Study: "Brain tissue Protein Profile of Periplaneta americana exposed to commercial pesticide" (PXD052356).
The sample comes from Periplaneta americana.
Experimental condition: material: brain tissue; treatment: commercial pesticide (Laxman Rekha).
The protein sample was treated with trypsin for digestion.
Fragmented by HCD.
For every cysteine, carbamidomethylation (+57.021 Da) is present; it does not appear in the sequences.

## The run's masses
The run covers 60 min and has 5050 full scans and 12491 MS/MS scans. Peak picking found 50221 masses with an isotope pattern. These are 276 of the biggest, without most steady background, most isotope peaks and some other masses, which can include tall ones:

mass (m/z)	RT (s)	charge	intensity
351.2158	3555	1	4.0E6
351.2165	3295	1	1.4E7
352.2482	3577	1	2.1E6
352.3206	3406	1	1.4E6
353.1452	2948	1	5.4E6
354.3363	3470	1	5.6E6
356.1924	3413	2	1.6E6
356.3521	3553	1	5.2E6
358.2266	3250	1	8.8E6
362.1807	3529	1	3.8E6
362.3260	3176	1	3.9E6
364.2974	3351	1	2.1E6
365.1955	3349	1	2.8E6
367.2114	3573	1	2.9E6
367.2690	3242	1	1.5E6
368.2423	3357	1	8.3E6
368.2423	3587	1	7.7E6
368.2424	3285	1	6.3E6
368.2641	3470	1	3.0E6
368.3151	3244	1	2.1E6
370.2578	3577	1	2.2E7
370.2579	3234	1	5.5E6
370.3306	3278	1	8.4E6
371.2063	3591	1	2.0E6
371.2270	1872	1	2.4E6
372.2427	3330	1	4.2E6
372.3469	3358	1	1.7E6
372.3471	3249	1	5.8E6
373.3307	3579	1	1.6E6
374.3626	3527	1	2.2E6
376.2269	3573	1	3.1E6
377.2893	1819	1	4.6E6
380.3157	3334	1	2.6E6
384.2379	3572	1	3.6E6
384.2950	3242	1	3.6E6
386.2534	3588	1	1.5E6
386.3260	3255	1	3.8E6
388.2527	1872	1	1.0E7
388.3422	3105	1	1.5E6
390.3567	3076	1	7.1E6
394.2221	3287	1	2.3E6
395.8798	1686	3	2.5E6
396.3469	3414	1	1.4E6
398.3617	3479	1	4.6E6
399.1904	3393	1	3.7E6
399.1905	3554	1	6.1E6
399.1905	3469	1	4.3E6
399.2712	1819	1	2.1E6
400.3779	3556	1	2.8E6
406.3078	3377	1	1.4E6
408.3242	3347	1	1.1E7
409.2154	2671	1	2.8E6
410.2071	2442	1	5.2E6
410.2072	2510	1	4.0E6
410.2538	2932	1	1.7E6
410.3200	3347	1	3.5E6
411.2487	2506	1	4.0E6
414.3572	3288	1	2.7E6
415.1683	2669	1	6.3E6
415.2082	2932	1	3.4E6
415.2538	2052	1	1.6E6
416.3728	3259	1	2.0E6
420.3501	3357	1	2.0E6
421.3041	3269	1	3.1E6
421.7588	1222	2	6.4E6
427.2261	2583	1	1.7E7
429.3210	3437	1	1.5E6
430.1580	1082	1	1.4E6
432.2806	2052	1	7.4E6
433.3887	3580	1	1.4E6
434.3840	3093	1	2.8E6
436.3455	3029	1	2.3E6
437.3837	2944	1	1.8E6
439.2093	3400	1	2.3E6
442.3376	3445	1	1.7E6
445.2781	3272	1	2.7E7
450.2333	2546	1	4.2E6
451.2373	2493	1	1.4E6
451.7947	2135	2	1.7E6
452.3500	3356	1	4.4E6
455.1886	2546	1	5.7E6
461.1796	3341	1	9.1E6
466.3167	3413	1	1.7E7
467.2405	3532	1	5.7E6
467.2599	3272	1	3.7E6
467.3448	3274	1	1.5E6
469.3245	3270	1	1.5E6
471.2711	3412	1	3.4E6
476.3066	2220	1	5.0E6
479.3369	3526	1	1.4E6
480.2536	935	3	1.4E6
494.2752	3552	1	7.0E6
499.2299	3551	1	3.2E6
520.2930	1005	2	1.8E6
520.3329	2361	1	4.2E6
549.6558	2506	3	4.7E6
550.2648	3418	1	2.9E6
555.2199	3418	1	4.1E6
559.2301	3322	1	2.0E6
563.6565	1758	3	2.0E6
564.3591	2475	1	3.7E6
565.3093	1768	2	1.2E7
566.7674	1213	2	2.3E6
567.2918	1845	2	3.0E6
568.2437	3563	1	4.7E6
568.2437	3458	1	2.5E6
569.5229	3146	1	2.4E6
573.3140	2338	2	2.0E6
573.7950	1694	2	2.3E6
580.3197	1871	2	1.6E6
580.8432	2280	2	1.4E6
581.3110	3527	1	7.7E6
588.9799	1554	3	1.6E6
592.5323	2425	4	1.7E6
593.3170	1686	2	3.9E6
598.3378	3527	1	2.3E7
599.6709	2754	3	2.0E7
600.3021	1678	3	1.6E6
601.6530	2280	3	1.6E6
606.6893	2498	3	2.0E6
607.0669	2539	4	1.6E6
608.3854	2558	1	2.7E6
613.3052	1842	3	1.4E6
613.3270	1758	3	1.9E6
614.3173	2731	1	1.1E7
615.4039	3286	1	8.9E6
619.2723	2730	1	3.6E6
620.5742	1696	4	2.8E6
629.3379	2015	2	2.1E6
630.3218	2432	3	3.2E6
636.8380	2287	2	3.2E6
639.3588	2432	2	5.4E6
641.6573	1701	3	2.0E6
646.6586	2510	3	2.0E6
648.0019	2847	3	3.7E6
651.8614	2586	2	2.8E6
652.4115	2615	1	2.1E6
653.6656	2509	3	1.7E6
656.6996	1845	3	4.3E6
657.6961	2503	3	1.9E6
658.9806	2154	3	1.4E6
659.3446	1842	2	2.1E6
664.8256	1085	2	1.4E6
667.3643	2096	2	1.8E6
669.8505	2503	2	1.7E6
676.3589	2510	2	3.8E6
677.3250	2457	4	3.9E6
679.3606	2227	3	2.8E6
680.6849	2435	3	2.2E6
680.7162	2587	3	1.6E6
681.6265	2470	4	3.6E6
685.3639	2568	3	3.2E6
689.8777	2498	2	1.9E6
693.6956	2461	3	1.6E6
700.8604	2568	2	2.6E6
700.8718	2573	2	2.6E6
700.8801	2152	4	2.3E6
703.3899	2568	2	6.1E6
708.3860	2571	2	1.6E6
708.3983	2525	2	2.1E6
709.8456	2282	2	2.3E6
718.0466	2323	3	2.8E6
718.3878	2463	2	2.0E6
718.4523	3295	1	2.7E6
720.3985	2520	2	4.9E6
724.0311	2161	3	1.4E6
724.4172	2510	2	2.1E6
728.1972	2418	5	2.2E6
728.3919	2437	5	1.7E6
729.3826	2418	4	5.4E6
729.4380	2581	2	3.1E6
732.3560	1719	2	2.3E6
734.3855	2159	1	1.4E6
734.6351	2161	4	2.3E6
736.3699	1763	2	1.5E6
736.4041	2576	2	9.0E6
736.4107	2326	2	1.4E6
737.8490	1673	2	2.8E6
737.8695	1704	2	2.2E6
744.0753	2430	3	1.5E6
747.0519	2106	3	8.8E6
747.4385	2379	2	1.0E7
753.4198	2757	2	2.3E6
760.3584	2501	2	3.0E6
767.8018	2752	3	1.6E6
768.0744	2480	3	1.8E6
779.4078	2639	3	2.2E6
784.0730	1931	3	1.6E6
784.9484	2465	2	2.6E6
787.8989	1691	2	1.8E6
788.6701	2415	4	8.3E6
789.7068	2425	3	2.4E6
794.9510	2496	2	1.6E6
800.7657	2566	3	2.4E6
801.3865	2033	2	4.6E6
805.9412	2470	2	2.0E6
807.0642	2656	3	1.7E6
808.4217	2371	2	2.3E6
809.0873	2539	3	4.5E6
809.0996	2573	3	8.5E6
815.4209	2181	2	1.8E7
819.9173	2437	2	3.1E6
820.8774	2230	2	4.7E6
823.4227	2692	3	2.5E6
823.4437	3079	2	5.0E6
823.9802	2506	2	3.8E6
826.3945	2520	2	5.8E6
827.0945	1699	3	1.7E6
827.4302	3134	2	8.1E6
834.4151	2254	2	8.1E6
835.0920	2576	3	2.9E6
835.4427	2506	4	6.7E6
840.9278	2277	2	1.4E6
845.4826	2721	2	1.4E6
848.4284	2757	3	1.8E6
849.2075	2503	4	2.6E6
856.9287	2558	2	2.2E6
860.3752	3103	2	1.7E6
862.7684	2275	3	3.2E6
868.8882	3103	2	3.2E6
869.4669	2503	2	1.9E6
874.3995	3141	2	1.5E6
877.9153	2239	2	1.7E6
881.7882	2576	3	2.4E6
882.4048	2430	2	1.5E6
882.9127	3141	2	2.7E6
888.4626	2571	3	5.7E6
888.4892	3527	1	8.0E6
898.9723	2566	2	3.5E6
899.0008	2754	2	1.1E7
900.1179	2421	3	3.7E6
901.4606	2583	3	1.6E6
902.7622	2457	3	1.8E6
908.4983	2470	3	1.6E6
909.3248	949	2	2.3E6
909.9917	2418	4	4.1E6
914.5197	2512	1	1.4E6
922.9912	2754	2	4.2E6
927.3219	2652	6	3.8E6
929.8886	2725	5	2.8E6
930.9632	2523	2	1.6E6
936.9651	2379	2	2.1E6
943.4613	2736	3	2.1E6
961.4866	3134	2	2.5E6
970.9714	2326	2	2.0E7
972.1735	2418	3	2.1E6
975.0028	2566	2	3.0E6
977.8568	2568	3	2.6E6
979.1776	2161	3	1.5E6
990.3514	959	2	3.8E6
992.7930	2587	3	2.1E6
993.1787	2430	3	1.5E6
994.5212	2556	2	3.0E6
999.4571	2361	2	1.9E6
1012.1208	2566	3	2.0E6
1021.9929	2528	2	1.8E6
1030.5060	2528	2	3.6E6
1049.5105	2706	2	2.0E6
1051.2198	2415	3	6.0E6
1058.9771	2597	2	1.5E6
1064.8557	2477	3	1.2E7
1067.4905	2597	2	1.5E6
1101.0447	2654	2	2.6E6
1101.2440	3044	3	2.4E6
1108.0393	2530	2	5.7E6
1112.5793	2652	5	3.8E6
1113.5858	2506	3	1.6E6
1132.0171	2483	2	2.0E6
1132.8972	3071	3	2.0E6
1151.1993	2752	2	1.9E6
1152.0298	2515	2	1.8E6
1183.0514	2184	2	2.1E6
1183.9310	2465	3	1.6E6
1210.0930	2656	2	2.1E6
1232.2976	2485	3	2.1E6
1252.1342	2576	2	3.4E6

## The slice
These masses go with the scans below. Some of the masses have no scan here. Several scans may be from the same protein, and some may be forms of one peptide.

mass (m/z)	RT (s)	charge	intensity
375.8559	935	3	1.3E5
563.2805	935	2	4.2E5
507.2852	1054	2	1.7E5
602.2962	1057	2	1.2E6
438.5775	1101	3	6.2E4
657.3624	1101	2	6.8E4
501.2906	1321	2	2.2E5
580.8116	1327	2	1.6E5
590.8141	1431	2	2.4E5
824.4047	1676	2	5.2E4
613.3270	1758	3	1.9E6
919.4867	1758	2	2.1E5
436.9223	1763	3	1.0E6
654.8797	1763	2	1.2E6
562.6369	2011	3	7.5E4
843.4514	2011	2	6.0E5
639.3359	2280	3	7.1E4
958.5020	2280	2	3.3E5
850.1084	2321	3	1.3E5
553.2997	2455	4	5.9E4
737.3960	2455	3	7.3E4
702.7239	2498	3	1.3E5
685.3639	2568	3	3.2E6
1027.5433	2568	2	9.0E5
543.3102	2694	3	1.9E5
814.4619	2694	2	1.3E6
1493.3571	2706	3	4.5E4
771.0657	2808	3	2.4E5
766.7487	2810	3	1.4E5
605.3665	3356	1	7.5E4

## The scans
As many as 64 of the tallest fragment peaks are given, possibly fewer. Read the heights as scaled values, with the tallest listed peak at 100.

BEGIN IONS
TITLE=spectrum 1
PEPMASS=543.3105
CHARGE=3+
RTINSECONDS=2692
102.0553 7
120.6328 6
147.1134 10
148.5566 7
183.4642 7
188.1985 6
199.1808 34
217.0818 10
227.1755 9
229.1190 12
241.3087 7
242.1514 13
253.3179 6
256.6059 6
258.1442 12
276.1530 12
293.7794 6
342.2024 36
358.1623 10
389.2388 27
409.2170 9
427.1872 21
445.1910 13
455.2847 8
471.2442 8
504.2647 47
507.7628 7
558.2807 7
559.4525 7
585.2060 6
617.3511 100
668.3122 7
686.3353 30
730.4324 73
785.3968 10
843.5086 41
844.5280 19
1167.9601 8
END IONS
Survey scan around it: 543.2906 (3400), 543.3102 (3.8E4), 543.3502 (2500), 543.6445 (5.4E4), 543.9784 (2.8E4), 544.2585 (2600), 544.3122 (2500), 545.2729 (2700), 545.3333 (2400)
First choice: LQSEVEVLIIDLEK (confidence 99%)
Peak annotations:
ion	m/z
y5	617.3511
y6	730.4324
y4	504.2647
y7	843.5086
int EVL	342.2024
int LI-CO	199.1808
b6	686.3353
y3	389.2388
b2	242.1514
int SEVE	445.1910
y2	276.1530
int EV	229.1190
y2-H2O	258.1442
b7	785.3968
int SE	217.0818
int EVE	358.1623
y1	147.1134
int LI	227.1755
int IDLE	471.2442
int EVLI	455.2847
b6-H2O	668.3122
imm(E)	102.0553

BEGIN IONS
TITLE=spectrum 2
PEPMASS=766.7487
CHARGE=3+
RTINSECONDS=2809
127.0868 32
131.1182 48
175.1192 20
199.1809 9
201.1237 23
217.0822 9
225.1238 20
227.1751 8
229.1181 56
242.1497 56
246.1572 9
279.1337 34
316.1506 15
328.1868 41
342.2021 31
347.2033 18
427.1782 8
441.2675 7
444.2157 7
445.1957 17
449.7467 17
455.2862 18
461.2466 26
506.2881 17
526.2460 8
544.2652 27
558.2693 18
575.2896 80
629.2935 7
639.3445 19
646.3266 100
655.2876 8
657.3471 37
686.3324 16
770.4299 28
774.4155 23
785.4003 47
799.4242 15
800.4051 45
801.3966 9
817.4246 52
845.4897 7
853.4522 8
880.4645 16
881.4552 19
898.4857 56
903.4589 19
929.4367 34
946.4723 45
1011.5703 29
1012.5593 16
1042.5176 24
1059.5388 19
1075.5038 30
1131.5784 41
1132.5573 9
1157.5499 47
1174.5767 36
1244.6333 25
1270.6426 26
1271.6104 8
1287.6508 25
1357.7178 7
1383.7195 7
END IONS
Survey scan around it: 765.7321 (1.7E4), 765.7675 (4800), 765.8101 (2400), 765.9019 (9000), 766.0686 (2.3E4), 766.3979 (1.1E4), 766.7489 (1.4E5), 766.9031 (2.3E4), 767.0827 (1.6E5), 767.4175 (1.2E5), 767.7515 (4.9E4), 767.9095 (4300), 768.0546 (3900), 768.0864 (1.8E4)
Relative to scan 1, this peptide measures about 670.31 Da heavier. The peaks in common include scan 1's b2, b6 and b7. Shifted by that mass: scan 1's y1 to 817.4246 (y7 here), y2 to 946.4723 (y8 here), y3 to 1059.5388 (y9 here), y4 to 1174.5767 (y10 here), y5 to 1287.6508 (y11 here).
First choice: LQSEVEVLIIDLEK[Carbamyl]ANNTAR (confidence 90%)
Peak annotations:
ion	m/z
y6	646.3266
y5	575.2896
b2	242.1497
int EV	229.1181
b8	898.4857
y7	817.4246
y10-NH3	1157.5499
b7	785.4003
y8	946.4723
y7-NH3	800.4051
int VEV	328.1868
y10	1174.5767
y8-NH3	929.4367
int EVL	342.2021
b9	1011.5703
y4	461.2466
y11-NH3	1270.6426
y11	1287.6508
y9-NH3	1042.5176
int EV-CO	201.1237
y1	175.1192
b2-NH3	225.1238
y9	1059.5388
b8-NH3	881.4552
y3	347.2033
int EVLI	455.2862
y5-NH3	558.2693
int SEVE	445.1957
b6	686.3324
b8-H2O	880.4645
int SEV	316.1506
y7-H2O	799.4242
y2	246.1572
int LI-CO	199.1809
int SE	217.0822
int LI	227.1751
y4-NH3	444.2157
int VEVL	441.2675
y6-NH3	629.2935
y12-NH3	1383.7195

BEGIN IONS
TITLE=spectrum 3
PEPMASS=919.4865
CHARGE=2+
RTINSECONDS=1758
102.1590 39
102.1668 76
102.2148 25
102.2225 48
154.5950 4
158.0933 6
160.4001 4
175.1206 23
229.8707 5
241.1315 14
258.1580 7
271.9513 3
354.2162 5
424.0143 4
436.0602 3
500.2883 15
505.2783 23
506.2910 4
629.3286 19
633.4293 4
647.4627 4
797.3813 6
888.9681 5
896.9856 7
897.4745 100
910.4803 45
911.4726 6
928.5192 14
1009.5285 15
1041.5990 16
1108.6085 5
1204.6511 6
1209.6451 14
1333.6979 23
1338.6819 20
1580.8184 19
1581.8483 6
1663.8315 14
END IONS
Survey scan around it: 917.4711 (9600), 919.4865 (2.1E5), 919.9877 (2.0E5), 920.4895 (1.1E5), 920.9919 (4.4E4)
First choice: TRLEETVVLYETTQR (confidence 99%)
Peak annotations:
ion	m/z
y7	910.4803
y4	505.2783
y1	175.1206
b11	1333.6979
y11	1338.6819
y13	1580.8184
b5	629.3286
b9	1041.5990
b4	500.2883
y8	1009.5285
b2-NH3	241.1315
y10	1209.6451
b8	928.5192
b14	1663.8315
b2	258.1580
b8-NH3	911.4726
y1-NH3	158.0933
y6	797.3813
b10	1204.6511
b3-NH3	354.2162
y9	1108.6085

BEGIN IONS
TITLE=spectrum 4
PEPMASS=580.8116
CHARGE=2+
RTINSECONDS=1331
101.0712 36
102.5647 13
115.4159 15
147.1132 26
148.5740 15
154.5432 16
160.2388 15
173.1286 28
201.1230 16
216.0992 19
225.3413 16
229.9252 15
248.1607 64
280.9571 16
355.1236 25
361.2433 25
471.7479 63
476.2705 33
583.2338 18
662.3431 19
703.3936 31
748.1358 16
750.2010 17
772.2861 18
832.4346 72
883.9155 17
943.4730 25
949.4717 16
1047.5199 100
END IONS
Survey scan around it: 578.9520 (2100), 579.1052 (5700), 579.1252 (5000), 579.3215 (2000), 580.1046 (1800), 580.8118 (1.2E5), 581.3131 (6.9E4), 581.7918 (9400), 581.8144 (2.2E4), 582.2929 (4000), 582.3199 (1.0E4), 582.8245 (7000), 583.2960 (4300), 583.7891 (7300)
First choice: LSQENLDLTK (confidence 99%)
Peak annotations:
ion	m/z
y9	1047.5199
y7	832.4346
y2	248.1607
y8-H2O^2	471.7479
imm(Q)	101.0712
y4	476.2705
y6	703.3936
a2	173.1286
y1	147.1132
y8-NH3	943.4730
y3	361.2433
int SQ	216.0992
b2	201.1230

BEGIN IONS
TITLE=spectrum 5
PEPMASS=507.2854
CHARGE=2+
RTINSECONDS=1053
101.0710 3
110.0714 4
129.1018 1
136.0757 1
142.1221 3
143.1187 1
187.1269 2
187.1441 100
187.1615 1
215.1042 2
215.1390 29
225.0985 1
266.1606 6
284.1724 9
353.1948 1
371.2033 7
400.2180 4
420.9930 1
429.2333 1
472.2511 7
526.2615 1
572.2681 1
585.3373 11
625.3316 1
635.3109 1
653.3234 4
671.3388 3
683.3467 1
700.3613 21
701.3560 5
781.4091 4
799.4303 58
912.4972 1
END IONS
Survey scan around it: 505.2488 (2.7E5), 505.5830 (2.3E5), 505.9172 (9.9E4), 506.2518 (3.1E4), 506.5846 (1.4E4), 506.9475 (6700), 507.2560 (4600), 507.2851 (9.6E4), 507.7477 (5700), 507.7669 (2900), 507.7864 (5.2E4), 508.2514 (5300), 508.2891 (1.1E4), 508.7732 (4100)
First choice: TIVDITSHK (confidence 99%)
Peak annotations:
ion	m/z
a2	187.1441
y7	799.4303
b2	215.1390
y6	700.3613
y5	585.3373
y2	284.1724
y4	472.2511
y3	371.2033
y2-H2O	266.1606
imm(H)	110.0714
y7^2	400.2180
int VD	215.1042
y3-H2O	353.1948
y1-H2O	129.1018
int SH	225.0985
b4	429.2333

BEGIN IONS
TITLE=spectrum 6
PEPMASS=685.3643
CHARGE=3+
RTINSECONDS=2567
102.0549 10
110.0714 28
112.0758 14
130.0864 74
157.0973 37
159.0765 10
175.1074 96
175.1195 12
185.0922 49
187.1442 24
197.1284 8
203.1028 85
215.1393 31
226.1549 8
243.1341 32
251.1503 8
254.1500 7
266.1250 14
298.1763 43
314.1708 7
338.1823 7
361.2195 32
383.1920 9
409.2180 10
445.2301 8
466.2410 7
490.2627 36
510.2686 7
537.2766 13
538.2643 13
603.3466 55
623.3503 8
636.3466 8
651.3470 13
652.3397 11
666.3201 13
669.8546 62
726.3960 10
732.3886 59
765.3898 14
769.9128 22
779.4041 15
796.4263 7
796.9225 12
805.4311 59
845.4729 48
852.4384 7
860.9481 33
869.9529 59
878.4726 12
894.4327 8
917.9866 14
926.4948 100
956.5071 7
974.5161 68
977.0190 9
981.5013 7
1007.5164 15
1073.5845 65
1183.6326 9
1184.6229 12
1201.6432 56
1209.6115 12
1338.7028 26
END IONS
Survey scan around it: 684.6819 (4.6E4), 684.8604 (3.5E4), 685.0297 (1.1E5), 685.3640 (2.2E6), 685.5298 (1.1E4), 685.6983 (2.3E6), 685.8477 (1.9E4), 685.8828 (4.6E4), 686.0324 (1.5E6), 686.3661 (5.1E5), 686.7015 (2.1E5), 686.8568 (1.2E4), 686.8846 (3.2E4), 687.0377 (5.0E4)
First choice: TTLEASLHQVEIELESVR (confidence 99%)
Peak annotations:
ion	m/z
y16^2	926.4948
a2	175.1074
b2	203.1028
y8	974.5161
y9	1073.5845
y11^2	669.8546
y6	732.3886
y14^2	805.4311
y15^2	869.9529
y10	1201.6432
y5	603.3466
b2-H2O	185.0922
y7	845.4729
b3-H2O	298.1763
y4	490.2627
y15-H2O^2	860.9481
y3	361.2195
int LE	243.1341
int TL	215.1393
imm(H)	110.0714
y11	1338.7028
int TL-CO	187.1442
y13^2	769.9128
y16-NH3^2	917.9866
int HQ	266.1250
y10-NH3	1184.6229
y1	175.1195
b11	1209.6115
y14-NH3^2	796.9225
int AS	159.0765
imm(E)	102.0549
int ASLH	409.2180
y12^2	726.3960
y17^2	977.0190
y10-H2O	1183.6326
int TL-H2O	197.1284
int LH	251.1503
b4	445.2301
int LEA	314.1708
int SLHQ	466.2410
int SLH	338.1823
b9	981.5013
y14-H2O^2	796.4263
y8-H2O	956.5071

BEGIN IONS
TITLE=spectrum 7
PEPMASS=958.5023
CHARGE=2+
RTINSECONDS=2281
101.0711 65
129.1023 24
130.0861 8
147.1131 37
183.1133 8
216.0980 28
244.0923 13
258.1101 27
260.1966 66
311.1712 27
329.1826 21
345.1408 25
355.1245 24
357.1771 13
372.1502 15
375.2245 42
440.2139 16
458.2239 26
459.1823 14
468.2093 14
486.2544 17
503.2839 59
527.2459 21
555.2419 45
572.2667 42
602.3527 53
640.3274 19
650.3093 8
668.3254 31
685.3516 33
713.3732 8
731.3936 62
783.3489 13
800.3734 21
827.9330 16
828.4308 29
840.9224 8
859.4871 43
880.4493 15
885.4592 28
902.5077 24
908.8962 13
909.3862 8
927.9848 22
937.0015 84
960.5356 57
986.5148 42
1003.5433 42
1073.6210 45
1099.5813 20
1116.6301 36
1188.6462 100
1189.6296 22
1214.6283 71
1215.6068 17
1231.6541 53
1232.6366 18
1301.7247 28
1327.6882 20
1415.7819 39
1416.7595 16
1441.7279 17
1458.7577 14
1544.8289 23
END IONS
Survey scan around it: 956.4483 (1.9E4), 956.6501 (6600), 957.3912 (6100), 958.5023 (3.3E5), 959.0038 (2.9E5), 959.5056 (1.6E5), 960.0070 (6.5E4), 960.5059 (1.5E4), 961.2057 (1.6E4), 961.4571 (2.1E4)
Compared with scan 4, the neutral mass is about 755.38 Da heavier. Shared peaks include scan 4's y1. Shifted by that mass: that scan's y2 to 1003.5433 (y8 here), y3 to 1116.6301 (y9 here), y4 to 1231.6541 (y10 here).
First choice: LSQENLDLTK[Carbamyl]EVQDLK (confidence 90%)
Peak annotations:
ion	m/z
y10-NH3	1214.6283
y2	260.1966
imm(Q)	101.0711
y6	731.3936
y4	503.2839
y5	602.3527
y10	1231.6541
b5-NH3	555.2419
y3	375.2245
y8-NH3	986.5148
y8	1003.5433
b5	572.2667
y1	147.1131
y9	1116.6301
b6	685.3516
b6-NH3	668.3254
int SQ	216.0980
b15^2	885.4592
int QE	258.1101
b3-H2O	311.1712
b4	458.2239
int SQE	345.1408
y1-H2O	129.1023
b7	800.3734
b3	329.1826
y4-NH3	486.2544
b4-H2O	440.2139
int QEN	372.1502
int SQEN	459.1823
b7-NH3	783.3489
int ENL	357.1771
int EN	244.0923
b2-H2O	183.1133
y1-NH3	130.0861

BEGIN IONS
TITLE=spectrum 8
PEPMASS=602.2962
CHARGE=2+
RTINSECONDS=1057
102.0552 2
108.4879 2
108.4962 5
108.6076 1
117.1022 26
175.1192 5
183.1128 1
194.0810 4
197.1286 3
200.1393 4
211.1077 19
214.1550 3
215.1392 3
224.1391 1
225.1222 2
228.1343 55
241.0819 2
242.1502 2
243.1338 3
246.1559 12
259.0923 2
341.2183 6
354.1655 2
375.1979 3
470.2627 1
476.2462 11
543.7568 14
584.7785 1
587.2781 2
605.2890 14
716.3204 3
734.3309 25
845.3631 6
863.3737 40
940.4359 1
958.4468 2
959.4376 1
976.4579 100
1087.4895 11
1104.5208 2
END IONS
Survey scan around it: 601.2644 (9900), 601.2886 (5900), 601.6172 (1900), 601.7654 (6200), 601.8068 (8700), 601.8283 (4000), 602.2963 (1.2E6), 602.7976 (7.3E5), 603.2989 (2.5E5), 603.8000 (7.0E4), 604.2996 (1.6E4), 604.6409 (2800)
First choice: VQLEEETEAR (confidence 99%)
Peak annotations:
ion	m/z
y8	976.4579
b2	228.1343
y7	863.3737
y6	734.3309
b2-NH3	211.1077
y9-H2O^2	543.7568
y5	605.2890
y2	246.1559
y9-NH3	1087.4895
y4	476.2462
y7-H2O	845.3631
b3	341.2183
y1	175.1192
a2	200.1393
int LE	243.1338
y3	375.1979
int QL-CO	214.1550
int LE-CO	215.1392
y6-H2O	716.3204
y9	1104.5208
int EE	259.0923
int LE-H2O	225.1222
imm(E)	102.0552
y5-H2O	587.2781
int EE-H2O	241.0819
int QL	242.1502
y8-NH3	959.4376
b4	470.2627

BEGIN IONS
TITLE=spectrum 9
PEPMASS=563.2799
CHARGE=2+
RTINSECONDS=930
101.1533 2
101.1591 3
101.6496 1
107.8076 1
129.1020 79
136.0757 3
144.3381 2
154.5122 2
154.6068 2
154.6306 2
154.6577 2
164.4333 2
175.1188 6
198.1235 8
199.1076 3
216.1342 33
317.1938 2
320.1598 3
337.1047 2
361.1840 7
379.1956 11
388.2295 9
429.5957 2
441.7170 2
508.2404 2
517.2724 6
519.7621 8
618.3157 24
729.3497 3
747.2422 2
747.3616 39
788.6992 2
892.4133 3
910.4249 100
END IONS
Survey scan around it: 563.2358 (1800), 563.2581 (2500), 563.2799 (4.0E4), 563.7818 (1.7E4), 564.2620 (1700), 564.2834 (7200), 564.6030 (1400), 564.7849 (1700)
First choice: SKYETEAAAR (confidence 99%)
Peak annotations:
ion	m/z
y8	910.4249
y7	747.3616
b2	216.1342
y6	618.3157
b3	379.1956
y4	388.2295
b2-H2O	198.1235
y9^2	519.7621
b3-H2O	361.1840
y1	175.1188
y5	517.2724
y8-H2O	892.4133
b2-NH3	199.1076
imm(Y)	136.0757
y7-H2O	729.3497
b4	508.2404
y3	317.1938

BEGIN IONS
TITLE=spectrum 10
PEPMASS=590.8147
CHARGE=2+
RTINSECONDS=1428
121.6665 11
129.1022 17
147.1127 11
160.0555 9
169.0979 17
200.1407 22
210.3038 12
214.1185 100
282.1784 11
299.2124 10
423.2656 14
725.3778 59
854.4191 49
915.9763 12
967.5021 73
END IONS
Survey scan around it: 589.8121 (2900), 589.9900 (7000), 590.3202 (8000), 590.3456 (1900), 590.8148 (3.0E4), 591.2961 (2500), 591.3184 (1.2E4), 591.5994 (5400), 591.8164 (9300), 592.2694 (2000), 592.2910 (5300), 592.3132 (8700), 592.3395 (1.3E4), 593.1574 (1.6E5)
First choice: VNLENSTYLK (confidence 99%)
Peak annotations:
ion	m/z
b2	214.1185
y8	967.5021
y6	725.3778
y7	854.4191
y1-H2O	129.1022
y3	423.2656
y1	147.1127
a3	299.2124

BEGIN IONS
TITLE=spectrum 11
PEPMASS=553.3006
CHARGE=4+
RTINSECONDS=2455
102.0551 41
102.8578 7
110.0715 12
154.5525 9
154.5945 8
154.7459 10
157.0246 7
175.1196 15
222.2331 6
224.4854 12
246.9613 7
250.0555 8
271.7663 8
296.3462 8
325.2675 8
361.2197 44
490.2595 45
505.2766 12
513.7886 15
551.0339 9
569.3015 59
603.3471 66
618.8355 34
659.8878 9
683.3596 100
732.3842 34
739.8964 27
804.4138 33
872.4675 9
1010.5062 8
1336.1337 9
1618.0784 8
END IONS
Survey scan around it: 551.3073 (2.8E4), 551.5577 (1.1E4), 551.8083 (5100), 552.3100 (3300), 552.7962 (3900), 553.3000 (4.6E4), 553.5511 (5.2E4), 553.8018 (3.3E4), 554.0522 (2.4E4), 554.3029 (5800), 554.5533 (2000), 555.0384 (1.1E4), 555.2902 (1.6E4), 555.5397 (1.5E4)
Compared with scan 6, the neutral mass is about 156.10 Da heavier. Shared peaks include scan 6's y1, y3, y4, y5 and y6.
First choice: RTTLEASLHQVEIELESVR (confidence 99%)
Peak annotations:
ion	m/z
b12^2	683.3596
y5	603.3471
b10^2	569.3015
y4	490.2595
y3	361.2197
imm(E)	102.0551
b11^2	618.8355
y6	732.3842
b14^2	804.4138
b13^2	739.8964
y1	175.1196
imm(H)	110.0715
b9^2	505.2766
b8	872.4675

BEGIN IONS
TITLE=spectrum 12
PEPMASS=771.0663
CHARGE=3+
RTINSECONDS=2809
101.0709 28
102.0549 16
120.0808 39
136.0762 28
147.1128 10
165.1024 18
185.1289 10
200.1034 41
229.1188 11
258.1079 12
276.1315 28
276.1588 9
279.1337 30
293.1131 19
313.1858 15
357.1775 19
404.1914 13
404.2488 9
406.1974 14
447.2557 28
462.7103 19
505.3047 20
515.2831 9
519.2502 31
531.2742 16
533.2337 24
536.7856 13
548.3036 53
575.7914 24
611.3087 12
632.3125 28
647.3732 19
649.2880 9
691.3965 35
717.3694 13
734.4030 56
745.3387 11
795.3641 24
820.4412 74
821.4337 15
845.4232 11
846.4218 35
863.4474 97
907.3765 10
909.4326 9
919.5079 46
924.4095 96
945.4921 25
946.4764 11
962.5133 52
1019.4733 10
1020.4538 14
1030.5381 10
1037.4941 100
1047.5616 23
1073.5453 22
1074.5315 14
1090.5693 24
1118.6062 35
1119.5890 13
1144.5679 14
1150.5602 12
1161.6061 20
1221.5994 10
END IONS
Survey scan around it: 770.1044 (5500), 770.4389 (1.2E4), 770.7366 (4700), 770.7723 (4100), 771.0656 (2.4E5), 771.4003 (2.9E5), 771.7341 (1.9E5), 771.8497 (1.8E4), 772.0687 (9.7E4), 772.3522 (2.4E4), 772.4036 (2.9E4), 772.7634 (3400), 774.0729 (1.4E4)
First choice: FQQEVYELLAQVESVTK[Carbamyl]EK (confidence 90%)
Peak annotations:
ion	m/z
b8	1037.4941
y7	863.4474
b7	924.4095
y6	734.4030
y4	548.3036
y8	962.5133
int AQ	200.1034
imm(F)	120.0808
y7-NH3	846.4218
b2	276.1315
imm(Q)	101.0709
imm(Y)	136.0762
y3	447.2557
y8-NH3	945.4921
b4	533.2337
b6	795.3641
y9	1090.5693
y9-NH3	1073.5453
y10	1161.6061
int YE	293.1131
int QEV	357.1775
y5	647.3732
imm(E)	102.0549
y4-NH3	531.2742
int LAQ	313.1858
y10-NH3	1144.5679
int YEL	406.1974
b18-NH3^2	1074.5315
b8-NH3	1020.4538
y6-NH3	717.3694
b3	404.1914
y9-H2O^2	536.7856
b9	1150.5602
int QE	258.1079
int EV	229.1188
y7-H2O	845.4232
int LA	185.1289
b8-H2O	1019.4733
b7-NH3	907.3765
b10	1221.5994
y1	147.1128
y2	276.1588

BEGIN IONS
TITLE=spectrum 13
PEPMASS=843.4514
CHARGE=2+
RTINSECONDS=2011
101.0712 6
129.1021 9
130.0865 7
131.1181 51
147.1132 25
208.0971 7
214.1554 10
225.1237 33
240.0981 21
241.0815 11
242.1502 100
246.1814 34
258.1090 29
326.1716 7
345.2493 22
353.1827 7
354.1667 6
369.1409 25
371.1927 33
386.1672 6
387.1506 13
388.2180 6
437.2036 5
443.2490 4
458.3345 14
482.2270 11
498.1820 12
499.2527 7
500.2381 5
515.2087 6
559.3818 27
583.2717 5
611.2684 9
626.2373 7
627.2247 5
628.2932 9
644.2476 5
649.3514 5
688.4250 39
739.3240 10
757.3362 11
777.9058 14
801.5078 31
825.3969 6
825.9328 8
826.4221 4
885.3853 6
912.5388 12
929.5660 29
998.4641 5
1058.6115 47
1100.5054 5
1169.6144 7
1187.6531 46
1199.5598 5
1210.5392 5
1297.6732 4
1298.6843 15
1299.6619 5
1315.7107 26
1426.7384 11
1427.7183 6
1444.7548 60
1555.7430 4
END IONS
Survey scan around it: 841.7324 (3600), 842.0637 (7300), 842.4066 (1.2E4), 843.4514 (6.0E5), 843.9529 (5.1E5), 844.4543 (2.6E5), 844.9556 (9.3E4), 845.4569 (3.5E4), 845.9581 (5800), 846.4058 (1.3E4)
First choice: LQEQEEQIETLVVK (confidence 99%)
Peak annotations:
ion	m/z
b2	242.1502
y12	1444.7548
y9	1058.6115
y10	1187.6531
y6	688.4250
y2	246.1814
b3	371.1927
b2-NH3	225.1237
y7	801.5078
int QE	258.1090
y8	929.5660
y5	559.3818
y11	1315.7107
y1	147.1132
int EQE-H2O	369.1409
y3	345.2493
int QE-H2O	240.0981
y11-NH3	1298.6843
y13-H2O^2	777.9058
y4	458.3345
int EQE	387.1506
y8-NH3	912.5388
y12-H2O	1426.7384
b6	757.3362
b4-NH3	482.2270
a2	214.1554
b6-H2O	739.3240
b5	628.2932
b5-NH3	611.2684
y1-H2O	129.1021
b4	499.2527
y1-NH3	130.0865
b3-H2O	353.1827
imm(Q)	101.0712
b3-NH3	354.1667
int QEQE	515.2087
y12-NH3	1427.7183
int QEQ	386.1672
y11-H2O^2	649.3514
int EEQI	500.2381
int ETLV	443.2490

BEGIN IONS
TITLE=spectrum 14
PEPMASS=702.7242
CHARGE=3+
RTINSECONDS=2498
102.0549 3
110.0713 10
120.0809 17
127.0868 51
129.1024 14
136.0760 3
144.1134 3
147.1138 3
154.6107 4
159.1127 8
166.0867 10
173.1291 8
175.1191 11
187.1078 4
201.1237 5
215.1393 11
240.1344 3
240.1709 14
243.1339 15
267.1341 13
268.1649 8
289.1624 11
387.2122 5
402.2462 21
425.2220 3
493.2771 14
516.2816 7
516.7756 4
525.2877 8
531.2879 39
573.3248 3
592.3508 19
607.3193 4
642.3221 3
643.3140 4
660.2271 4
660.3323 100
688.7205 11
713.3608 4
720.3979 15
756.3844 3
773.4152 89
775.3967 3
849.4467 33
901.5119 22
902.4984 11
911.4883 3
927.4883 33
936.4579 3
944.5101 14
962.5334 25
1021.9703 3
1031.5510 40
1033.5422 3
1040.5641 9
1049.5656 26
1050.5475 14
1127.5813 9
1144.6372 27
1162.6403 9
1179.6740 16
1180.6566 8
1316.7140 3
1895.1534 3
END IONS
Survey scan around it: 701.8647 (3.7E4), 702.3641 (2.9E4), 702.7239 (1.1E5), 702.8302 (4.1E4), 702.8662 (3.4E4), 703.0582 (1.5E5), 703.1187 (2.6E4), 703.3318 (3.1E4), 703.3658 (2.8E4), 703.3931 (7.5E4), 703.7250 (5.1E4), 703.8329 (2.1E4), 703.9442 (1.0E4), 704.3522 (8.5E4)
First choice: LEIHVQELSIK[Carbamyl]IEELNR (confidence 90%)
Peak annotations:
ion	m/z
y5	660.3323
y6	773.4152
b9-H2O	1031.5510
y4	531.2879
b7	849.4467
y7-NH3	927.4883
y9	1144.6372
b9	1049.5656
b8	962.5334
y3	402.2462
b5	592.3508
b6	720.3979
b2	243.1339
y7	944.5101
b4	493.2771
y1	175.1191
y2	289.1624
a2	215.1393
imm(H)	110.0713
b10	1162.6403
y8-NH3	1040.5641
int LS-CO	173.1291
b9^2	525.2877
b9-H2O^2	516.2816
y6^2	387.2122
int LS	201.1237
y5-NH3	643.3140
b9-NH3^2	516.7756
b11-NH3	1316.7140
y6-NH3	756.3844
y5-H2O	642.3221
imm(E)	102.0549
b7^2	425.2220

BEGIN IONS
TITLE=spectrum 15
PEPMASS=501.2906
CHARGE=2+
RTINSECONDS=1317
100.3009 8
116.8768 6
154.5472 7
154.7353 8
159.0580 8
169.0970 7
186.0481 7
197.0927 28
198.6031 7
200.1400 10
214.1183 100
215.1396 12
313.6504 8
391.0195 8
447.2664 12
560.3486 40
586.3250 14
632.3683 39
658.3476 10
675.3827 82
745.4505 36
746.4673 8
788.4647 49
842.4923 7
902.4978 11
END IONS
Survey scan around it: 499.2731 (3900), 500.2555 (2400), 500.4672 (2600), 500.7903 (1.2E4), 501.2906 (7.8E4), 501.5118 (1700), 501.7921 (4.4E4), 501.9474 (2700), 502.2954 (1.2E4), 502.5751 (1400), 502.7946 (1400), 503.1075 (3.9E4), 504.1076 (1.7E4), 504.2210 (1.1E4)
First choice: VNIDIK[Carbamyl]TR (confidence 90%)
Peak annotations:
ion	m/z
b2	214.1183
y5	675.3827
y6	788.4647
y4	560.3486
b2-NH3	197.0927
y3	447.2664
y7	902.4978
y5-NH3	658.3476

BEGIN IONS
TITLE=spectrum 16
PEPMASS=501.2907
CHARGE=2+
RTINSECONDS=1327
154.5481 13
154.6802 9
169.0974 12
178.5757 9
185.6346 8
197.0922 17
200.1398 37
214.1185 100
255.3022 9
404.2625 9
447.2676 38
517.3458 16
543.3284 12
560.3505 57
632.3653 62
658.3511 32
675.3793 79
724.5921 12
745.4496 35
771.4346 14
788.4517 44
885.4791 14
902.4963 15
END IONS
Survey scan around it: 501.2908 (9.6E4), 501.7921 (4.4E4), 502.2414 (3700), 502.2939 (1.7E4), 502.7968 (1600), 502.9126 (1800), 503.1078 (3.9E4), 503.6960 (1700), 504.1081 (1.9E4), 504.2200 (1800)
Same precursor as scan 15 and at about the same time. The peaks in common include scan 15's b2, y3, y4, y5, y6 and y7.
First choice: VNIDIK[Carbamyl]TR (confidence 85%)
Peak annotations:
ion	m/z
b2	214.1185
y5	675.3793
y4	560.3505
y6	788.4517
y3	447.2676
y5-NH3	658.3511
b2-NH3	197.0922
y7	902.4963
y7-NH3	885.4791
y6-NH3	771.4346
y4-NH3	543.3284

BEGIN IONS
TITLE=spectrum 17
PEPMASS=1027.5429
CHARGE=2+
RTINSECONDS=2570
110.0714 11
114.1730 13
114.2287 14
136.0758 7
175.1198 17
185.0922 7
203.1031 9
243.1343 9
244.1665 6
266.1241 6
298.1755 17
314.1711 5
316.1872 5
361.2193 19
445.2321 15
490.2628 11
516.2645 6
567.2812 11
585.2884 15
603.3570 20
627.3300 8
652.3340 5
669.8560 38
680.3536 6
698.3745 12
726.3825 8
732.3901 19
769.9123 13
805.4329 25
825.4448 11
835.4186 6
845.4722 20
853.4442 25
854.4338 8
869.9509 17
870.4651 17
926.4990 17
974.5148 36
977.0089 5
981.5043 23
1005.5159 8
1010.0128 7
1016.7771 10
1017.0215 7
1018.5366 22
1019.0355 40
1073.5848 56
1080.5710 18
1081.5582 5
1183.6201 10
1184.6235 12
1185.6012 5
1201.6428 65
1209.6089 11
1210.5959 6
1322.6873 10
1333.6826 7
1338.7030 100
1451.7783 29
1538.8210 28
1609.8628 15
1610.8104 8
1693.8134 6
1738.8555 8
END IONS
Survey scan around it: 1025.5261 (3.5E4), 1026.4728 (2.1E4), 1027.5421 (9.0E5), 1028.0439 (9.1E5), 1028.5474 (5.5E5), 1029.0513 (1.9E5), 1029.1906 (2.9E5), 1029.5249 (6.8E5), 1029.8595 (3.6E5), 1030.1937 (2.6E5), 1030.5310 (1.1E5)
The same neutral mass as scan 6, in a different charge state and at about the same time. Shared peaks include scan 6's y10, y11, y11^2, y13^2, y14^2, y15^2, y16^2 and y17^2.
First choice: TTLEASLHQVEIELESVR (confidence 99%)
Peak annotations:
ion	m/z
y11	1338.7030
y10	1201.6428
y9	1073.5848
precursor-NH3^2	1019.0355
y11^2	669.8560
y8	974.5148
y12	1451.7783
y13	1538.8210
y14^2	805.4329
b8	853.4442
b9	981.5043
precursor-H2O^2	1018.5366
y7	845.4722
y3	361.2193
y6	732.3901
b10	1080.5710
y16^2	926.4990
y1	175.1198
y15^2	869.9509
b3-H2O	298.1755
y14	1609.8628
b6-H2O	585.2884
b4	445.2321
y13^2	769.9123
y10-NH3	1184.6235
b7-H2O	698.3745
y4	490.2628
a8	825.4448
imm(H)	110.0714
b11	1209.6089
b12	1322.6873
y10-H2O	1183.6201
int LE	243.1343
b2	203.1031
b13^2	726.3825
b2-H2O	185.0922
b5	516.2645
int HQ	266.1241
b3	316.1872
y17^2	977.0089
int LEA	314.1711

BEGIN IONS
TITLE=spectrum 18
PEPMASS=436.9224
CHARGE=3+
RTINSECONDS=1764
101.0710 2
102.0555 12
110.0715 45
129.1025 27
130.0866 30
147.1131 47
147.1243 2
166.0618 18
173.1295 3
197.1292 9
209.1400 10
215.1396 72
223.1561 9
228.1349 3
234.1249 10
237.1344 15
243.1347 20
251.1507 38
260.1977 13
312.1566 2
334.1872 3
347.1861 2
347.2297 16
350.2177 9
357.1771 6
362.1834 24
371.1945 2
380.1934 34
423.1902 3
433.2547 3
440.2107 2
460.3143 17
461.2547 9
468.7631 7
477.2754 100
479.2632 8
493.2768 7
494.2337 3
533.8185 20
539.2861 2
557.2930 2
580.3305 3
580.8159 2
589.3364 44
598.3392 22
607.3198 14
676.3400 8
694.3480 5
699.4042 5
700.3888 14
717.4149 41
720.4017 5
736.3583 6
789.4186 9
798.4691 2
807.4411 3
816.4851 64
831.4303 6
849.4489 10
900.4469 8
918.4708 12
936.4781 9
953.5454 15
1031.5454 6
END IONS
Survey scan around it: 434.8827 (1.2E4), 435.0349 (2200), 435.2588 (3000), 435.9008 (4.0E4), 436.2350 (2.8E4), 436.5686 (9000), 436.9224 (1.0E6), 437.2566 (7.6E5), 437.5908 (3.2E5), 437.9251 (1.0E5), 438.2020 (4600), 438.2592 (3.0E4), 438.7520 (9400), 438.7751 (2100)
Compared with scan 14, this peptide measures about 797.41 Da lighter. The peaks in common include scan 14's b2, b4, b6 and b7. Moved by the same mass: scan 14's y9 to 347.2297 (y3 here).
First choice: LEIHVQELSIK (confidence 99%)
Peak annotations:
ion	m/z
y8^2	477.2754
a2	215.1396
y7	816.4851
y1	147.1131
imm(H)	110.0715
y10-H2O^2	589.3364
y6	717.4149
int IH	251.1507
int EIH	380.1934
y1-NH3	130.0866
y1-H2O	129.1025
int EIH-H2O	362.1834
y10^2	598.3392
y9^2	533.8185
b2	243.1347
y4	460.3143
y3	347.2297
y8	953.5454
int HV	237.1344
y6-NH3	700.3888
y2	260.1977
imm(E)	102.0555
int HV-CO	209.1400
b7	849.4489
int IHV	350.2177
int IH-CO	223.1561
int EIHV	479.2632
y8-NH3^2	468.7631
b4	493.2768
int VQE	357.1771
b9-H2O	1031.5454
b7-H2O	831.4303
y6-H2O	699.4042
b6	720.4017
int VQ	228.1349
int HVQE	494.2337
y7-H2O	798.4691
imm(Q)	101.0710
int QEL	371.1945

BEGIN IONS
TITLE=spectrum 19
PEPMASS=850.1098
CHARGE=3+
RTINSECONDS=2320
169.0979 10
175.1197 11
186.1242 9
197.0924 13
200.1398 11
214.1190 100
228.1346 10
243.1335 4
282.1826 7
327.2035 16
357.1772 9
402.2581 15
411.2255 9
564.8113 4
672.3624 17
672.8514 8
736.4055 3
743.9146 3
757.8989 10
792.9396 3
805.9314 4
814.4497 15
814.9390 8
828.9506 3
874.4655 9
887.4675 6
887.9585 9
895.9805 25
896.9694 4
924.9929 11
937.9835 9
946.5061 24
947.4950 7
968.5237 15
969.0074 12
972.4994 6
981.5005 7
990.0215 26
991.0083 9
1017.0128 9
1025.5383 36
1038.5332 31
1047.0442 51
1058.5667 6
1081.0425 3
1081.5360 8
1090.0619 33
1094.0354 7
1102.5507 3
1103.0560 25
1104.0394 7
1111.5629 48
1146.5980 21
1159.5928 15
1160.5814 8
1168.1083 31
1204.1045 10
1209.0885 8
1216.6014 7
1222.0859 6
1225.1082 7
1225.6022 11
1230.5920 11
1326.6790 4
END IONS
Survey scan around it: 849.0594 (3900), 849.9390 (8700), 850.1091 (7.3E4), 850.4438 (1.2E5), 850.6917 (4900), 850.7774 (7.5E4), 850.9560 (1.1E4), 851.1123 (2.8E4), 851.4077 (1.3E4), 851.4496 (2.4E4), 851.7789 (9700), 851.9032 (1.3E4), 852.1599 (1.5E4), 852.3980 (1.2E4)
First choice: VNLENSTYLK[Carbamyl]SQLAGQLEDARR (confidence 90%)
Peak annotations:
ion	m/z
b2	214.1190
y18^2	1047.0442
y19^2	1111.5629
y20^2	1168.1083
y18-NH3^2	1038.5332
y17^2	990.0215
y15^2	895.9805
y19-NH3^2	1103.0560
y16^2	946.5061
y12^2	672.3624
b3	327.2035
y14^2	814.4497
y20-NH3^2	1159.5928
y3	402.2581
b2-NH3	197.0924
y1	175.1197
int NL-CO	200.1398
int NL	228.1346
y16-NH3^2	937.9835
int NLE	357.1772
a2	186.1242
y17-NH3^2	981.5005
y7	887.4675
int LE	243.1335
y10^2	564.8113
y14-NH3^2	805.9314
y12-NH3	1326.6790
y19-H2O^2	1102.5507

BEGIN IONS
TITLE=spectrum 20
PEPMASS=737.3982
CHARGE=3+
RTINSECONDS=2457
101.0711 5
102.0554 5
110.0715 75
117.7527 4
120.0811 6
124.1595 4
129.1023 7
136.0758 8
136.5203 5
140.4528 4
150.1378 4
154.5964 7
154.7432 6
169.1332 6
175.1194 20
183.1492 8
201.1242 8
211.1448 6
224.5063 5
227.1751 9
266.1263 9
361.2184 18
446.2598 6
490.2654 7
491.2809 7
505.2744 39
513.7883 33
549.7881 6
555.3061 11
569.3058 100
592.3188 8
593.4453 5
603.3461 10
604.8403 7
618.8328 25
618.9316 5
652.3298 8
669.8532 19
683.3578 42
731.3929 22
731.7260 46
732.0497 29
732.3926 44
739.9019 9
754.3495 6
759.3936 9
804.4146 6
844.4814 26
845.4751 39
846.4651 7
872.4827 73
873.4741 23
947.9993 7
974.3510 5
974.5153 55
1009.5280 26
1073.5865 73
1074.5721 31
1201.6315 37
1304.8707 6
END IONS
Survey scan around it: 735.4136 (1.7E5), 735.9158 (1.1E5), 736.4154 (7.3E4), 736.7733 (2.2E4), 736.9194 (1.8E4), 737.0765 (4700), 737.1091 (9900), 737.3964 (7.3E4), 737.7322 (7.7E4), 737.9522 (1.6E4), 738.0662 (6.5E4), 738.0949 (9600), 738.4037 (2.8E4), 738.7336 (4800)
The same neutral mass as scan 11, at another charge and at about the same time. Recurring here: scan 11's b12^2, b13^2, b14^2, y1, y3, y4, y5 and y6.
First choice: RTTLEASLHQVEIELESVR (confidence 99%)
Peak annotations:
ion	m/z
b10^2	569.3058
imm(H)	110.0715
y9	1073.5865
b8	872.4827
y8	974.5153
precursor-NH3^3	731.7260
y6	732.3926
b12^2	683.3578
y7	845.4751
b9^2	505.2744
y10	1201.6315
b9	1009.5280
b11^2	618.8328
precursor-H2O^3	731.3929
y1	175.1194
y11^2	669.8532
y3	361.2184
y5	603.3461
int HQ	266.1263
b7	759.3936
b13^2	739.9019
int SL	201.1242
y10-H2O^2	592.3188
y4	490.2654
b14^2	804.4146
imm(Q)	101.0711
imm(E)	102.0554

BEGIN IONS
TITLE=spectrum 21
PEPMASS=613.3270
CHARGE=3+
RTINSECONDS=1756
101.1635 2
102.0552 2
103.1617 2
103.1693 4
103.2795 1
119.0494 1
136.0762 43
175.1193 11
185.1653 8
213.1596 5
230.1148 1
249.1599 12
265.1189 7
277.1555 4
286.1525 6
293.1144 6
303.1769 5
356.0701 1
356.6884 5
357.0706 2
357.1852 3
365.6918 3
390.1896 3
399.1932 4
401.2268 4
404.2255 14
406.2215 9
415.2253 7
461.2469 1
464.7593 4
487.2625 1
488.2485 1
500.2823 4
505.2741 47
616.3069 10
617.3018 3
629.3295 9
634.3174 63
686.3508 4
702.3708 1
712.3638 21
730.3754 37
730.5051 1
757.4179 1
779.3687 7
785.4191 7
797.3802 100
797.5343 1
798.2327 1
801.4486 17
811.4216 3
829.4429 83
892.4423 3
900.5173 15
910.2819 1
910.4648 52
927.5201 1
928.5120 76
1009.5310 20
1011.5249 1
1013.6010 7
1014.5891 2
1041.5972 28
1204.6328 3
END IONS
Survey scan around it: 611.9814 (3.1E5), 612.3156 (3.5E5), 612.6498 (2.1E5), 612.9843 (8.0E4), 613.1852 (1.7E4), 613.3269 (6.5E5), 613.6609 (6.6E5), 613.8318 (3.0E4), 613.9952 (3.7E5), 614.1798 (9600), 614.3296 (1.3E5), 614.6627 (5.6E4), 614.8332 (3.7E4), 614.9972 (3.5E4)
The same neutral mass as scan 3, at another charge and at about the same time. Shared peaks include that scan's b5, b8, b9, y1, y4, y6, y7 and y8.
First choice: TRLEETVVLYETTQR (confidence 99%)
Peak annotations:
ion	m/z
y6	797.3802
b7	829.4429
b8	928.5120
y5	634.3174
y7	910.4648
y4	505.2741
imm(Y)	136.0762
b6	730.3754
b9	1041.5972
b6-H2O	712.3638
y8	1009.5310
a7	801.4486
a8	900.5173
y3	404.2255
int LY-CO	249.1599
y1	175.1193
y5-H2O	616.3069
b5	629.3295
b7-H2O^2	406.2215
int VL-CO	185.1653
y6-H2O	779.3687
int YE-CO	265.1189
a9	1013.6010
b7^2	415.2253
int YE	293.1144
y2-NH3	286.1525
int VL	213.1596
b6-H2O^2	356.6884
y2	303.1769
b8^2	464.7593
y6^2	399.1932
int LY	277.1555
b4	500.2823
y6-H2O^2	390.1896
b6^2	365.6918
imm(E)	102.0552
y4-NH3	488.2485
y4-H2O	487.2625
int TQ	230.1148

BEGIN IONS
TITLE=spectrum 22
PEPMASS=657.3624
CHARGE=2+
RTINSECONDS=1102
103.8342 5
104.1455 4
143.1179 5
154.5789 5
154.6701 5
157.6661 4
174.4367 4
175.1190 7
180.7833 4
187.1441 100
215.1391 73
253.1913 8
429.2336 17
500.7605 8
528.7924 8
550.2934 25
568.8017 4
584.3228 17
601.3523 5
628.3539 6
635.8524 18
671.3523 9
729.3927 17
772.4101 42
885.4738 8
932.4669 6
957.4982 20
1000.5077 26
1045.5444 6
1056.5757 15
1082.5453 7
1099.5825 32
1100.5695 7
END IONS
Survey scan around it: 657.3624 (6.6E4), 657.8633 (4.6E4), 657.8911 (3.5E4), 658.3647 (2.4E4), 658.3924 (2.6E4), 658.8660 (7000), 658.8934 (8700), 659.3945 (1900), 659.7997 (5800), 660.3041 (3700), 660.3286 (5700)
Compared with scan 5, the neutral mass is about 300.15 Da heavier. Recurring here: scan 5's b2 and b4. Moved by the same mass: scan 5's y2 to 584.3228 (y4 here), y3 to 671.3523 (y5 here), y4 to 772.4101 (y6 here), y5 to 885.4738 (y7 here), y6 to 1000.5077 (y8 here).
First choice: TIVDITSHK[Carbamyl]TR (confidence 85%)
Peak annotations:
ion	m/z
a2	187.1441
b2	215.1391
y6	772.4101
y9	1099.5825
y8	1000.5077
y9^2	550.2934
b4	429.2336
y4	584.3228
y5	671.3523
y7	885.4738
y8^2	500.7605
y9-NH3	1082.5453
y1	175.1190

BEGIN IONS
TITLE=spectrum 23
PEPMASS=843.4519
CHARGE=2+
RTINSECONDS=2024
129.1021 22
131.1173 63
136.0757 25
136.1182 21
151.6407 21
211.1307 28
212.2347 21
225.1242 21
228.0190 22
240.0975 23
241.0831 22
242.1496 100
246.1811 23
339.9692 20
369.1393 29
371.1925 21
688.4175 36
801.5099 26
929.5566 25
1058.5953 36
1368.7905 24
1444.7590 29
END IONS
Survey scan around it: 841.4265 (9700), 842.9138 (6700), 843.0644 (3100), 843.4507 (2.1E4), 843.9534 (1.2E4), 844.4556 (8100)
Same precursor as scan 13 and at about the same time. The peaks in common include scan 13's b2, b3, y2, y6, y7, y8, y9 and y12.
First choice: LQEQEEQIETLVVK (confidence 99%)
Peak annotations:
ion	m/z
b2	242.1496
y9	1058.5953
y6	688.4175
y12	1444.7590
y7	801.5099
y8	929.5566
y2	246.1811
y1-H2O	129.1021
b3	371.1925
b2-NH3	225.1242

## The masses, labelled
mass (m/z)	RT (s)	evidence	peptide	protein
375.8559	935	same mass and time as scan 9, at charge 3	SKYETEAAAR	Paramyosin (A0A2P0XJ16)
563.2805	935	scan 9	SKYETEAAAR	Paramyosin (A0A2P0XJ16)
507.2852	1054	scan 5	TIVDITSHK	Paramyosin (A0A2P0XJ16)
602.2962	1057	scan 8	VQLEEETEAR	Paramyosin (A0A2P0XJ16)
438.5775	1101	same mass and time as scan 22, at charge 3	TIVDITSHK[Carbamyl]TR	Paramyosin (A0A2P0XJ16)
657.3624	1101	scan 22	TIVDITSHK[Carbamyl]TR	Paramyosin (A0A2P0XJ16)
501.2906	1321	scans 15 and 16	VNIDIK[Carbamyl]TR	Paramyosin (A0A2P0XJ16)
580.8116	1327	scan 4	LSQENLDLTK	Paramyosin (A0A2P0XJ16)
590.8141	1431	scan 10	VNLENSTYLK	Paramyosin (A0A2P0XJ16)
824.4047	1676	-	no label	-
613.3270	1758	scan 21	TRLEETVVLYETTQR	Paramyosin (A0A2P0XJ16)
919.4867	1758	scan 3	TRLEETVVLYETTQR	Paramyosin (A0A2P0XJ16)
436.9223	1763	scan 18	LEIHVQELSIK	Paramyosin (A0A2P0XJ16)
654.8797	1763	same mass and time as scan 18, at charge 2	LEIHVQELSIK	Paramyosin (A0A2P0XJ16)
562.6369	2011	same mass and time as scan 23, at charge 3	LQEQEEQIETLVVK	Paramyosin (A0A2P0XJ16)
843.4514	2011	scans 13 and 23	LQEQEEQIETLVVK	Paramyosin (A0A2P0XJ16)
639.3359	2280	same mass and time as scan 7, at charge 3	LSQENLDLTK[Carbamyl]EVQDLK	Paramyosin (A0A2P0XJ16)
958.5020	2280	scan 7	LSQENLDLTK[Carbamyl]EVQDLK	Paramyosin (A0A2P0XJ16)
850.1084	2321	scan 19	VNLENSTYLK[Carbamyl]SQLAGQLEDARR	Paramyosin (A0A2P0XJ16)
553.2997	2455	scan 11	RTTLEASLHQVEIELESVR	Paramyosin (A0A2P0XJ16)
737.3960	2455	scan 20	RTTLEASLHQVEIELESVR	Paramyosin (A0A2P0XJ16)
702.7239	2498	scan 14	LEIHVQELSIK[Carbamyl]IEELNR	Paramyosin (A0A2P0XJ16)
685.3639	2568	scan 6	TTLEASLHQVEIELESVR	Paramyosin (A0A2P0XJ16)
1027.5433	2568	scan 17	TTLEASLHQVEIELESVR	Paramyosin (A0A2P0XJ16)
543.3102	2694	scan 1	LQSEVEVLIIDLEK	Paramyosin (A0A2P0XJ16)
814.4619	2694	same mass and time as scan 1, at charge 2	LQSEVEVLIIDLEK	Paramyosin (A0A2P0XJ16)
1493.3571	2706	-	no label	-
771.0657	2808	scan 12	FQQEVYELLAQVESVTK[Carbamyl]EK	Paramyosin (A0A2P0XJ16)
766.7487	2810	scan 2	LQSEVEVLIIDLEK[Carbamyl]ANNTAR	Paramyosin (A0A2P0XJ16)
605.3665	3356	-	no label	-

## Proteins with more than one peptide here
- Scans 1, 2, 3, 4, 5, 6, 7, 8, 9, 10, 11, 12, 13, 14, 15, 16, 17, 18, 19, 20, 21, 22 and 23: 18 peptides of Paramyosin (A0A2P0XJ16). These scans cover residues 151-169, 179-244, 253-281, 300-309, 324-337, 348-367 and 379-399 of its 882 residues.